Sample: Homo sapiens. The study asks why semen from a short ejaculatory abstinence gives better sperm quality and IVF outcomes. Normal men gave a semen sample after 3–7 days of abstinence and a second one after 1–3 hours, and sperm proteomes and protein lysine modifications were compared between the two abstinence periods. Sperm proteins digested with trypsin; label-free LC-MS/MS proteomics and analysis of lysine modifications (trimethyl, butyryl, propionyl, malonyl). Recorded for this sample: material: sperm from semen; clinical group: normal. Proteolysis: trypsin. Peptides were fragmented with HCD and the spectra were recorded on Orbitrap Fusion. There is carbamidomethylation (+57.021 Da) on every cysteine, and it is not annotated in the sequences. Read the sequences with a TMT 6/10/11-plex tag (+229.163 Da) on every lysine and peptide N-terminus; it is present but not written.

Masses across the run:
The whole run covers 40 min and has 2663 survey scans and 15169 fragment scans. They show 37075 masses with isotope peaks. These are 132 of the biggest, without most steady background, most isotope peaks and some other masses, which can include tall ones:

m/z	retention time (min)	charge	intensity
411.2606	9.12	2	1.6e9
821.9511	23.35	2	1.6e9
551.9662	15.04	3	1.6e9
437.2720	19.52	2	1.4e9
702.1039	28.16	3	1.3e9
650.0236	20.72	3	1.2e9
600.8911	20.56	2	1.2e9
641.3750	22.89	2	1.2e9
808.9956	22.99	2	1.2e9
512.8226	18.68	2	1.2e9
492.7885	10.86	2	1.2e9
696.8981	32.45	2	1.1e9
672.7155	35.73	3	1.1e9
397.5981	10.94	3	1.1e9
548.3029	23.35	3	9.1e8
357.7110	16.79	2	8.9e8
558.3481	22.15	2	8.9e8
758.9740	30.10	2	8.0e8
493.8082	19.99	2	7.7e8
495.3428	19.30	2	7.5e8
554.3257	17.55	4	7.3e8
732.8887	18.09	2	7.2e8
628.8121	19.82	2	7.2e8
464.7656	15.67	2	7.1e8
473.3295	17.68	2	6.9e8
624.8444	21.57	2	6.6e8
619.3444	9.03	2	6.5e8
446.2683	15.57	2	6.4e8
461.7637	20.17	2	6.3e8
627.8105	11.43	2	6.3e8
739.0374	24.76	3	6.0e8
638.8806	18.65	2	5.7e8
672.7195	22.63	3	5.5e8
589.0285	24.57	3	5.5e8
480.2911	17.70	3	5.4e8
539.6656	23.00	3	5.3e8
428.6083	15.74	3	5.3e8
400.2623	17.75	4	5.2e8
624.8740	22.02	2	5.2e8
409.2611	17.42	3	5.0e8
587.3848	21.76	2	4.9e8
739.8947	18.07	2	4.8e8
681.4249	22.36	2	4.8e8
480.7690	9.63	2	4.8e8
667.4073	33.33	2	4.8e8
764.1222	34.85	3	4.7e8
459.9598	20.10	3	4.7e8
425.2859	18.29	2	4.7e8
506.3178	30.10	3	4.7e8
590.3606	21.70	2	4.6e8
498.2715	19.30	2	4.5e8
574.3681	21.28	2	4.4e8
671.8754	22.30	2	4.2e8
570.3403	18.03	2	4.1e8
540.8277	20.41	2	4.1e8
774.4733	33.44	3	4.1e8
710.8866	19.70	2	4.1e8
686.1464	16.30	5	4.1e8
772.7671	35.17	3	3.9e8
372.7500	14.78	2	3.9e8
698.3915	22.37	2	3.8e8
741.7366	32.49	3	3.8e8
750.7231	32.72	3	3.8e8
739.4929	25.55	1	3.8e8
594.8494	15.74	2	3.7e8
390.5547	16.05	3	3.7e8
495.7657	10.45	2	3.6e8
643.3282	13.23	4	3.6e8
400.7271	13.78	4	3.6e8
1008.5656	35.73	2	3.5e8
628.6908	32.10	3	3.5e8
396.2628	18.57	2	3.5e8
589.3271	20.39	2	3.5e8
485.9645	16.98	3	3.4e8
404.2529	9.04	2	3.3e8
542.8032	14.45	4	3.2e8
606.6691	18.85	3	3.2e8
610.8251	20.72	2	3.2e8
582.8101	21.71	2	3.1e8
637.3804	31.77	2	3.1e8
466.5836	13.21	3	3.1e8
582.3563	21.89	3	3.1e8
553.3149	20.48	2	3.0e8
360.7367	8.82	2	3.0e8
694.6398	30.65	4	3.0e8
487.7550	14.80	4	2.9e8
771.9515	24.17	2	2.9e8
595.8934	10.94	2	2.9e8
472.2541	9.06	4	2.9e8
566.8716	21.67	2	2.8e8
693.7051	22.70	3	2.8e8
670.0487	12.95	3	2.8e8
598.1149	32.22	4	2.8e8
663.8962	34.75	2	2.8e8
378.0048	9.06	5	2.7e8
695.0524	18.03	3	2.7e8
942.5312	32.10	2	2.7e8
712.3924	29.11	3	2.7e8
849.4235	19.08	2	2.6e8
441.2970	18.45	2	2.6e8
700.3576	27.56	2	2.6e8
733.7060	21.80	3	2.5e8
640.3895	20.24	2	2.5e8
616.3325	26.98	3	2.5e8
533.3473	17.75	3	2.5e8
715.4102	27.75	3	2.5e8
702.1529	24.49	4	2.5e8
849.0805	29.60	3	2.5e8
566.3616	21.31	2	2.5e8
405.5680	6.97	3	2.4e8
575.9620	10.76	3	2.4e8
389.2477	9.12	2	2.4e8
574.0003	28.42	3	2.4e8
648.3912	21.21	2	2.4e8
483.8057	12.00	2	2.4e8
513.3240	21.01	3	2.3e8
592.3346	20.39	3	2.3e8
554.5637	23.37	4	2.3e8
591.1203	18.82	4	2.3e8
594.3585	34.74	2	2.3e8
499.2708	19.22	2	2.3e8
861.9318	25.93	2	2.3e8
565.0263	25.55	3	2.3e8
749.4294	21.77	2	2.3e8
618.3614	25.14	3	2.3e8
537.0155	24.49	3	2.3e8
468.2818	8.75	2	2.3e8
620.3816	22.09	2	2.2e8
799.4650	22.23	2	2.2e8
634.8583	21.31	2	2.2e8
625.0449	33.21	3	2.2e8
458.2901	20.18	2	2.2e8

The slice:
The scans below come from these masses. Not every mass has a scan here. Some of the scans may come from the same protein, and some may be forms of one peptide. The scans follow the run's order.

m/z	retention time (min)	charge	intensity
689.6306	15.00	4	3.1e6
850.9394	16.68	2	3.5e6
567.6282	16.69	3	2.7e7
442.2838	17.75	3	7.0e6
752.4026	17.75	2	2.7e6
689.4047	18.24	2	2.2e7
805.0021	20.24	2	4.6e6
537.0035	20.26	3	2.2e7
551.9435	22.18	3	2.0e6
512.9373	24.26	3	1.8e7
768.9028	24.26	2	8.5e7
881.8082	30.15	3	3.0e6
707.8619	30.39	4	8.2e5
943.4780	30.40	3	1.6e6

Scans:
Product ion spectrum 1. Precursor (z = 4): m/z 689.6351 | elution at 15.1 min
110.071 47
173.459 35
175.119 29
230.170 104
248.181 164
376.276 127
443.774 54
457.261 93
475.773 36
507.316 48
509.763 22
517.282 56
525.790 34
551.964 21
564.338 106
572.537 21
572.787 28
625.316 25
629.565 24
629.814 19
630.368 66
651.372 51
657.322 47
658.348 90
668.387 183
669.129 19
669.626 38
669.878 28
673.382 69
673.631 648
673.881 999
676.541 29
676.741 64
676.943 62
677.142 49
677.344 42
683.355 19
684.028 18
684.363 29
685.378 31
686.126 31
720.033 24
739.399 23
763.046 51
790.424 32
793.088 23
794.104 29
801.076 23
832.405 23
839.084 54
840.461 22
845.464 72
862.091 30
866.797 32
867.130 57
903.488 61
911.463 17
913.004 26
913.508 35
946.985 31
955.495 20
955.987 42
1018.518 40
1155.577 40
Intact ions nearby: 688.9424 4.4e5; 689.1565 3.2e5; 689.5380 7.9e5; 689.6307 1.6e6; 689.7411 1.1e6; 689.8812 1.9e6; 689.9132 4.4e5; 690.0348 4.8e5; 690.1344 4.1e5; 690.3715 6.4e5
Ions assigned:
intact tag: 230.170
y1: 376.276
b7-H2O²⁺: 630.368
y7-H2O²⁺: 673.382
y7-H2O²⁺+i: 673.881
y8²⁺: 739.399
y11²⁺: 903.488
Putative peptide: M(ox)KTNSLQNEEKEENK with an M+1 precursor
Reliability: about even
Other contenders: M(ox)KTN(deam)SLQNEEKEENK, less likely

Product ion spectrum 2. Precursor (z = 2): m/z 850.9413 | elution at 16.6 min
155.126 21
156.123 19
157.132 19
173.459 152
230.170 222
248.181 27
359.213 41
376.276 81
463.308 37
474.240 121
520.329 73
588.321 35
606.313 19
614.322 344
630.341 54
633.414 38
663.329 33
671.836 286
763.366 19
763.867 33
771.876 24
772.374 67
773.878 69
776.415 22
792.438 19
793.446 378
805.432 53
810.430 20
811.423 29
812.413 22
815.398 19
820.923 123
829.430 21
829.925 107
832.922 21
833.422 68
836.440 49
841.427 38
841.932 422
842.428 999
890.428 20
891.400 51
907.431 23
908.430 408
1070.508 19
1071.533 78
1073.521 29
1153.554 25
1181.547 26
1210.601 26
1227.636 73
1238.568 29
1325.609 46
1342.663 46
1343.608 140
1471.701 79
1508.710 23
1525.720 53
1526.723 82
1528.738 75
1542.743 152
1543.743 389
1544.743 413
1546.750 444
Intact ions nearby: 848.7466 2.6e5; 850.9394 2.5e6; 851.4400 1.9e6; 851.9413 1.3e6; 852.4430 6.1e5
Ions assigned:
intact tag: 230.170
b1: 359.213
y1: 376.276
y2: 463.308
b2: 474.240
y3: 520.329
y8²⁺: 614.322
b3: 630.341
y4: 633.414
y9²⁺: 671.836
y5-NH3: 776.415
y5: 793.446
parent-H2O²⁺: 841.932
parent-NH3²⁺: 842.428
b5-H2O: 890.428
b5-NH3: 891.400
b5: 908.430
y7: 1071.533
a7: 1153.554
b7: 1181.547
y8-NH3: 1210.601
y8: 1227.636
b8: 1238.568
b9: 1325.609
y9: 1342.663
Putative peptide: EN(deam)RYDCLGSK
Reliability: almost certain
Other contenders: none close

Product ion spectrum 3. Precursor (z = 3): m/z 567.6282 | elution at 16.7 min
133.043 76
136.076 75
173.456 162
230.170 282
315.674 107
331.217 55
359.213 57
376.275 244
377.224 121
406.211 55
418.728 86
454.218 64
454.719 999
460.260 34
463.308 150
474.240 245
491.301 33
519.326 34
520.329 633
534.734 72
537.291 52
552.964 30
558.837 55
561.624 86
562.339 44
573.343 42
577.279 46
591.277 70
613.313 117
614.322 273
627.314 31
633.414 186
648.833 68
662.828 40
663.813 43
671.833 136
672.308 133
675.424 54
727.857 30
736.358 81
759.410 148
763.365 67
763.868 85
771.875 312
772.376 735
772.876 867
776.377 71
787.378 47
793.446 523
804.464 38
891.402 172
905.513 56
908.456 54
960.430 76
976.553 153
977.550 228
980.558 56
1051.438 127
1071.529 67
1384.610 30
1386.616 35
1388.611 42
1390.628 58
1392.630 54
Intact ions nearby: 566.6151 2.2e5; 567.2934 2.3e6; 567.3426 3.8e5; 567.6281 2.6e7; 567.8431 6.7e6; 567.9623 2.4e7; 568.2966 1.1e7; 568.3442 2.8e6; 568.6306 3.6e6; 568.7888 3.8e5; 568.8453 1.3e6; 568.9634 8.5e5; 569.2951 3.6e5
Same neutral mass as scan 2, in a different charge state and at about the same time. The peaks in common include that scan's y1, y2, y3, y4, y5, y7, y8²⁺ and y9²⁺.
Ions assigned:
immonium C(cam): 133.043
immonium Y: 136.076
intact tag: 230.170
b3²⁺: 315.674
a1: 331.217
b1: 359.213
y1: 376.275
b5²⁺: 454.719
y2: 463.308
b2: 474.240
y3: 520.329
b6²⁺: 534.734
parent-H2O³⁺: 561.624
b7²⁺: 591.277
b3-NH3: 613.313
y8²⁺: 614.322
y4: 633.414
y9-H2O²⁺: 662.828
y9²⁺: 671.833
b4-NH3: 776.377
y5: 793.446
b5-NH3: 891.402
b6-NH3: 1051.438
y7: 1071.529
Putative peptide: EN(deam)RYDCLGSK
Reliability: almost certain
Other contenders: none close

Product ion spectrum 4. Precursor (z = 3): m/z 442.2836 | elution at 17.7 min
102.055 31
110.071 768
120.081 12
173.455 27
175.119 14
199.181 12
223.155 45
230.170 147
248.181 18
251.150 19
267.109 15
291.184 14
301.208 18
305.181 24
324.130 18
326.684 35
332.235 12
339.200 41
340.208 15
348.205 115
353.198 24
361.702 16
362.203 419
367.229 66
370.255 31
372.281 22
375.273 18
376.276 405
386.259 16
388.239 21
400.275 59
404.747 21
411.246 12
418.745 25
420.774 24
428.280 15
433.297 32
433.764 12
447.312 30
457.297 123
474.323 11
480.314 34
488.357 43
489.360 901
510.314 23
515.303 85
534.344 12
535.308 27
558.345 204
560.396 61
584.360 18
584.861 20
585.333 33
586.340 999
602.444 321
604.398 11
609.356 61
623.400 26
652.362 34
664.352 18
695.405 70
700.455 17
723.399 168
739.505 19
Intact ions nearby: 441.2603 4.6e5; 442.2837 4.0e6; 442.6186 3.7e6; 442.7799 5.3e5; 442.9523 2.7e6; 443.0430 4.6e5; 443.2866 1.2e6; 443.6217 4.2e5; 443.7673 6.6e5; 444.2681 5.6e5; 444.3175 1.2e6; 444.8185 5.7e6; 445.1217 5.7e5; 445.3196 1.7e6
Ions assigned:
immonium E: 102.055
immonium H: 110.071
intact tag: 230.170
b3²⁺: 305.181
b4-H2O²⁺: 353.198
b4²⁺: 362.203
b1: 367.229
y1: 376.276
b5²⁺: 418.745
b2: 480.314
y2: 489.360
y3: 602.444
b3: 609.356
a4: 695.405
b4: 723.399
Putative peptide: HLENLLK
Reliability: about even
Other contenders: HIENILK, about even

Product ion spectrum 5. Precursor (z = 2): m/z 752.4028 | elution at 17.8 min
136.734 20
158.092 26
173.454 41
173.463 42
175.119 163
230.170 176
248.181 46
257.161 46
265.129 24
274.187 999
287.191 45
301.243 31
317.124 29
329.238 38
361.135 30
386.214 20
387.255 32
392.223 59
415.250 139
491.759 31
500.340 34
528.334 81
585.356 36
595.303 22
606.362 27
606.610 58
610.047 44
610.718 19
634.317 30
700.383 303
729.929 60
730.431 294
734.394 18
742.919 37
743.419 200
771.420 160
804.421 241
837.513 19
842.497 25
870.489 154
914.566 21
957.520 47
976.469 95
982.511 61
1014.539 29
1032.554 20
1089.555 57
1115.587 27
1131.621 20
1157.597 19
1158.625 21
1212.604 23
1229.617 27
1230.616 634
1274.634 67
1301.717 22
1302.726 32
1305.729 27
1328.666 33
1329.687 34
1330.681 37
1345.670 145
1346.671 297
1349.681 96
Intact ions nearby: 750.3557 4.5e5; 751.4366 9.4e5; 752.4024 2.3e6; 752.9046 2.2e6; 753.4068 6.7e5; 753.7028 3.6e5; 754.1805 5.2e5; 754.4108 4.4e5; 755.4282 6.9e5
Ions assigned:
y1-NH3: 158.092
y1: 175.119
intact tag: 230.170
y2-NH3: 257.161
y2: 274.187
b1: 287.191
SGTD internal: 361.135
a2: 387.255
b2: 415.250
a3: 500.340
b3: 528.334
b4: 585.356
y6: 634.317
b5: 700.383
a6: 743.419
b6: 771.420
y8: 804.421
a7: 842.497
b7: 870.489
b8: 957.520
y10: 976.469
b9: 1014.539
y11: 1089.555
b10: 1115.587
b11-H2O: 1212.604
b11: 1230.616
b12: 1329.687
b12+i: 1330.681
Putative peptide: GQLGDAVSGTDVR
Reliability: almost certain
Other contenders: none close

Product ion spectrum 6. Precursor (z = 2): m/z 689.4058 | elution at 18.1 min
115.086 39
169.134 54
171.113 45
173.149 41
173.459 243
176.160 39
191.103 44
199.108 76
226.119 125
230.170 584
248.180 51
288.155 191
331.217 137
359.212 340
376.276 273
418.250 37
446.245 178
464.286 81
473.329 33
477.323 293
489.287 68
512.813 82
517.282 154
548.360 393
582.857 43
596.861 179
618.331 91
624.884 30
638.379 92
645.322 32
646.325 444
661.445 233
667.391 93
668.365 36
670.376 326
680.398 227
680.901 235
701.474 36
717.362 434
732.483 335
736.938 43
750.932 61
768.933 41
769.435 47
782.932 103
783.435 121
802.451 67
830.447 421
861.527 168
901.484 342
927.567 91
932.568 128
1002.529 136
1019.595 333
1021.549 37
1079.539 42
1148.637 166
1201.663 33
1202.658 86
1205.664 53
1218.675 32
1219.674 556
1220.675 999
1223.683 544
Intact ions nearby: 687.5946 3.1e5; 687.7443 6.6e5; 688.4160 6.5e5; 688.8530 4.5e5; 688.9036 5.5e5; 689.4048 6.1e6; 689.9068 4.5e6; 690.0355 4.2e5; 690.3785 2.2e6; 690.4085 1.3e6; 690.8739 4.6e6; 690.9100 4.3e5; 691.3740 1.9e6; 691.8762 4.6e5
Ions assigned:
intact tag: 230.170
a1: 331.217
b1: 359.212
y1: 376.276
a2: 418.250
b2: 446.245
y2: 477.323
a3: 489.287
b3: 517.282
y3: 548.360
a4: 618.331
b4: 646.325
y4: 661.445
parent-H2O²⁺: 680.398
parent-H2O²⁺+i: 680.901
b5: 717.362
y5: 732.483
a6: 802.451
b6: 830.447
y6: 861.527
b7: 901.484
y7: 932.568
b8: 1002.529
y8: 1019.595
Putative peptide: ESAEALATK
Reliability: almost certain
Other contenders: none close

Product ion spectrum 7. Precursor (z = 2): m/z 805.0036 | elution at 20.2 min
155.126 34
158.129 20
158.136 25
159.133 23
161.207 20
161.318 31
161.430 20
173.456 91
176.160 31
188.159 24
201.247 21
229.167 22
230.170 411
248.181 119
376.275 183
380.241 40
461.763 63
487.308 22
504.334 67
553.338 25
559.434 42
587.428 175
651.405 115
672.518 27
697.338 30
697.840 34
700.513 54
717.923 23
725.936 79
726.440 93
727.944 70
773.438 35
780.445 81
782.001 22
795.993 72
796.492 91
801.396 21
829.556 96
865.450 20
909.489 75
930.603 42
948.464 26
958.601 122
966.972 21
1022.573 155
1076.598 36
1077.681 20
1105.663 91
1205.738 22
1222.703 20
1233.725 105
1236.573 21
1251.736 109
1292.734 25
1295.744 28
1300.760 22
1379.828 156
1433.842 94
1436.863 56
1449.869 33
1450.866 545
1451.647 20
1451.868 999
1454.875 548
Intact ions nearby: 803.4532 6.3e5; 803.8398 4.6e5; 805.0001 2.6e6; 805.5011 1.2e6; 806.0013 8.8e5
Ions assigned:
intact tag: 230.170
y1: 376.275
y2-NH3: 487.308
y2: 504.334
b5²⁺: 553.338
a1: 559.434
b1: 587.428
y3: 651.405
a2: 672.518
b2: 700.513
y4: 780.445
parent-H2O²⁺: 795.993
parent-NH3²⁺: 796.492
b3: 829.556
y5: 909.489
a4: 930.603
b4: 958.601
y6: 1022.573
b5: 1105.663
b6: 1233.725
Putative peptide: KLEEFQK
Reliability: almost certain
Other contenders: none close

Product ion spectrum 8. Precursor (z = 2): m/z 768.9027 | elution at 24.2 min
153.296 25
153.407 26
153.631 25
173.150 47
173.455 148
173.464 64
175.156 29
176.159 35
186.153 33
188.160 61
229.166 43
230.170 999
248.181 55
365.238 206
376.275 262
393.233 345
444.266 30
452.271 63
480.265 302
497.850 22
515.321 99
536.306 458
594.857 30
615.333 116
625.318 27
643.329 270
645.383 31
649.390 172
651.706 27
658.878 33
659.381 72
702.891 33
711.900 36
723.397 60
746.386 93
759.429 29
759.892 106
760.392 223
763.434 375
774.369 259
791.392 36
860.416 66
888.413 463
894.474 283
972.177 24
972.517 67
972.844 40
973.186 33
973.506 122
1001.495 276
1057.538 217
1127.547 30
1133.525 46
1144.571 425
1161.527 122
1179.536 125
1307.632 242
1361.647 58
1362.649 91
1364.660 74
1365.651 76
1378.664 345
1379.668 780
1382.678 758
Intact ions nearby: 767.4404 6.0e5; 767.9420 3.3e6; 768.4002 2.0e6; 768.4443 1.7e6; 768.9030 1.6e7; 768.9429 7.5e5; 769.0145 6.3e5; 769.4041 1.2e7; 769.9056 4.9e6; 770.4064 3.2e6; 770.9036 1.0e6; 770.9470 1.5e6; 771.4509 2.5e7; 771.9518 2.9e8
Ions assigned:
intact tag: 230.170
a1: 365.238
y1: 376.275
b1: 393.233
a2: 452.271
b2: 480.265
y2: 536.306
a3: 615.333
b3-H2O: 625.318
b3: 643.329
y3: 649.390
parent-H2O²⁺: 759.892
parent-NH3²⁺: 760.392
y4: 763.434
b4: 774.369
a5: 860.416
b5: 888.413
y5: 894.474
a6: 973.506
b6: 1001.495
y6: 1057.538
y7-NH3: 1127.547
a7: 1133.525
y7: 1144.571
b7: 1161.527
Putative peptide: YSYMNICK
Reliability: almost certain
Other contenders: none close

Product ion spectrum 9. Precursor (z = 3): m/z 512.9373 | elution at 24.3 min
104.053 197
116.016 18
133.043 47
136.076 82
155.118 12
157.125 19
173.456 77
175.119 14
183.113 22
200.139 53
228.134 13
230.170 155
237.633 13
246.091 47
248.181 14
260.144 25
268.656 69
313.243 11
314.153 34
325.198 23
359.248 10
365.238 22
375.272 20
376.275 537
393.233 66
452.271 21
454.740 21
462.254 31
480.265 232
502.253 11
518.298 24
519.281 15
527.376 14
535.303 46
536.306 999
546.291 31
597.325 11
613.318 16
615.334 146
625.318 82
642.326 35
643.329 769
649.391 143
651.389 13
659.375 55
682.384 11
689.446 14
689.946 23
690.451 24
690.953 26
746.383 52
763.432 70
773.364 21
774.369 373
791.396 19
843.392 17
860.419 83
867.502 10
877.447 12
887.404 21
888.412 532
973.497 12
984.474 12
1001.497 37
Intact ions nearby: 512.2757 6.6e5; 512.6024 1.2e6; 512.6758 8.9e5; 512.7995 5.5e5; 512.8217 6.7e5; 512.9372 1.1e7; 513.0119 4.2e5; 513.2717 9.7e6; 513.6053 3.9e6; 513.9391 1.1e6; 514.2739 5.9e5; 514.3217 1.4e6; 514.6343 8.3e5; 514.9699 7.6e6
The same neutral mass as scan 8, in a different charge state and at about the same time. The peaks in common include scan 8's b3, b4, b5, b6, y1, y2, y3 and y4.
Ions assigned:
immonium M: 104.053
immonium C(cam): 133.043
immonium Y: 136.076
NI-CO internal: 200.139
NI internal: 228.134
intact tag: 230.170
MN internal: 246.091
y2-NH3²⁺: 260.144
y2²⁺: 268.656
y3²⁺: 325.198
y1-NH3: 359.248
a1: 365.238
y1: 376.275
b1: 393.233
a2: 452.271
b2-H2O: 462.254
b2: 480.265
y2-H2O: 518.298
y2-NH3: 519.281
y2: 536.306
a3: 615.334
b3-H2O: 625.318
b3: 643.329
y3: 649.391
y4: 763.432
b4: 774.369
a5: 860.419
y5-NH3: 877.447
b5: 888.412
a6: 973.497
b6-NH3: 984.474
b6: 1001.497
Putative peptide: YSYMNICK
Reliability: almost certain
Other contenders: none close

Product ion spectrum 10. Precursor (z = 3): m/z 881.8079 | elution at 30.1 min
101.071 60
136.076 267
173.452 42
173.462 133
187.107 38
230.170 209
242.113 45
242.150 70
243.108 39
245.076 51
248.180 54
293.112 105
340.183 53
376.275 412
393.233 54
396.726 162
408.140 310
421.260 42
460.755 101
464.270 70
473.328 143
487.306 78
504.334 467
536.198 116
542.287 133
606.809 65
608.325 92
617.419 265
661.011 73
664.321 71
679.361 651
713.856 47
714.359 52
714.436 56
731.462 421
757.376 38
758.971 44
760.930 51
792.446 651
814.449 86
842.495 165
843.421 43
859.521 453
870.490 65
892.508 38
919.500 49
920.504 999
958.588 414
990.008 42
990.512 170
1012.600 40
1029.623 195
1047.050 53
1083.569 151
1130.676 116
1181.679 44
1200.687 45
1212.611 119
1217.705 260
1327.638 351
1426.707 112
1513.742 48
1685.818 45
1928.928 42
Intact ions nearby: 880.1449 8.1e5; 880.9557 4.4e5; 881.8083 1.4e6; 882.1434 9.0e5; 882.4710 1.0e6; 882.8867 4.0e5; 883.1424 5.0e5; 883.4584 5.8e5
Ions assigned:
immonium Q: 101.071
immonium Y: 136.076
VS internal: 187.107
intact tag: 230.170
LQ internal: 242.150
QN internal: 243.108
ED internal: 245.076
YE internal: 293.112
y1: 376.275
b1: 393.233
YED internal: 408.140
b2: 464.270
y2-NH3: 487.306
y2: 504.334
QYED internal: 536.198
b4: 608.325
y3: 617.419
b5: 679.361
y4-NH3: 714.436
y4: 731.462
b6: 792.446
y5-NH3: 842.495
y5: 859.521
a7: 892.508
b7: 920.504
y6: 958.588
y7-NH3: 1012.600
y7: 1029.623
b8: 1083.569
y8: 1130.676
y9-NH3: 1200.687
b9: 1212.611
y9: 1217.705
b10: 1327.638
b11: 1426.707
b12: 1513.742
b14: 1685.818
Putative peptide: YAGSALQYEDVSTAVQNLQK
Reliability: almost certain
Other contenders: none close

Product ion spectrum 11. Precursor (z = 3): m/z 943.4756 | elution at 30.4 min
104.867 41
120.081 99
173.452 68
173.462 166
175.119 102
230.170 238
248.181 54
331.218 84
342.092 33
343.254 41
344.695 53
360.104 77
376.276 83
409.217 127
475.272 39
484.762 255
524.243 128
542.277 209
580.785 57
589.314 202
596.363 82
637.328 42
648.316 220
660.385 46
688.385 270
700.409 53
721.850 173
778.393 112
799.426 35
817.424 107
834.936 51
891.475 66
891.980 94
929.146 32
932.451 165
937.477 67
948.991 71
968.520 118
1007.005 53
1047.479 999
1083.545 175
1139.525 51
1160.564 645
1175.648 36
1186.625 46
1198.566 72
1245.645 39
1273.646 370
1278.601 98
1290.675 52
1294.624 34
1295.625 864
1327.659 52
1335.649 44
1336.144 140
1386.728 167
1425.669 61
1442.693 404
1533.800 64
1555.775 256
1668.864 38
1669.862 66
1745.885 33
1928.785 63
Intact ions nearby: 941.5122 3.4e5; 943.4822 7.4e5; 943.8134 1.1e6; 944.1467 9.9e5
Ions assigned:
immonium F: 120.081
y1: 175.119
intact tag: 230.170
b1: 331.218
EDD-H2O internal: 342.092
EDD internal: 360.104
b3: 475.272
y5²⁺: 484.762
y6²⁺: 542.277
b4: 589.314
y8²⁺: 648.316
a5: 660.385
b5: 688.385
y9²⁺: 721.850
y10²⁺: 778.393
b6: 817.424
y11²⁺: 834.936
y12²⁺: 891.475
y12²⁺+i: 891.980
b7: 932.451
parent-H2O³⁺: 937.477
y13²⁺: 948.991
y5: 968.520
b8: 1047.479
y6: 1083.545
b9: 1160.564
y7: 1198.566
a10: 1245.645
b10: 1273.646
y8-NH3: 1278.601
y8: 1295.625
b19²⁺: 1327.659
b11: 1386.728
y9-NH3: 1425.669
y9: 1442.693
b12: 1533.800
y10: 1555.775
y11: 1668.864
y11+i: 1669.862
b14: 1745.885
Putative peptide: TSGNVEDDLIIFPDDCEFKR
Reliability: almost certain
Other contenders: none close

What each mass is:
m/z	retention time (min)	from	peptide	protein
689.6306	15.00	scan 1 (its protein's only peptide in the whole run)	M(ox)KTNSLQNEEKEENK with an M+1 precursor (only a guess)	SPA17, if the peptide is right (rests on one peptide)
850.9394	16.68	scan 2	EN(deam)RYDCLGSK	ODF1
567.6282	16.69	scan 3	EN(deam)RYDCLGSK	ODF1
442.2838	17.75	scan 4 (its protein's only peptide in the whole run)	HLENLLK (I or L uncertain)	TCTE1 (or a close relative) (rests on one peptide)
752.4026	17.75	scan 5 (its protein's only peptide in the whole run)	GQLGDAVSGTDVR	LIMCH1 (rests on one peptide)
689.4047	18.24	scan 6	ESAEALATK	SHTN1
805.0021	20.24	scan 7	KLEEFQK	SHTN1
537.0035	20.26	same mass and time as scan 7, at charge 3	KLEEFQK	SHTN1
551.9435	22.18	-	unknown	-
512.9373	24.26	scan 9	YSYMNICK	ODF1
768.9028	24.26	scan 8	YSYMNICK	ODF1
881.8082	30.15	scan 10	YAGSALQYEDVSTAVQNLQK	VTA1
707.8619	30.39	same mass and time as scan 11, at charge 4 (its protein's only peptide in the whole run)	TSGNVEDDLIIFPDDCEFKR	ADRM1 (rests on one peptide)
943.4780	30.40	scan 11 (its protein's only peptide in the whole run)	TSGNVEDDLIIFPDDCEFKR	ADRM1 (rests on one peptide)

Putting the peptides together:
- Scans 2, 3, 8 and 9: 2 peptides of Outer dense fiber protein 1 (ODF1, Q14990). These scans cover residues 155-164 and 166-173 of its 250 residues.
- Scans 6 and 7: 2 peptides of Shootin-1 (SHTN1, A0MZ66). These scans cover residues 51-57 and 81-89 of its 631 residues.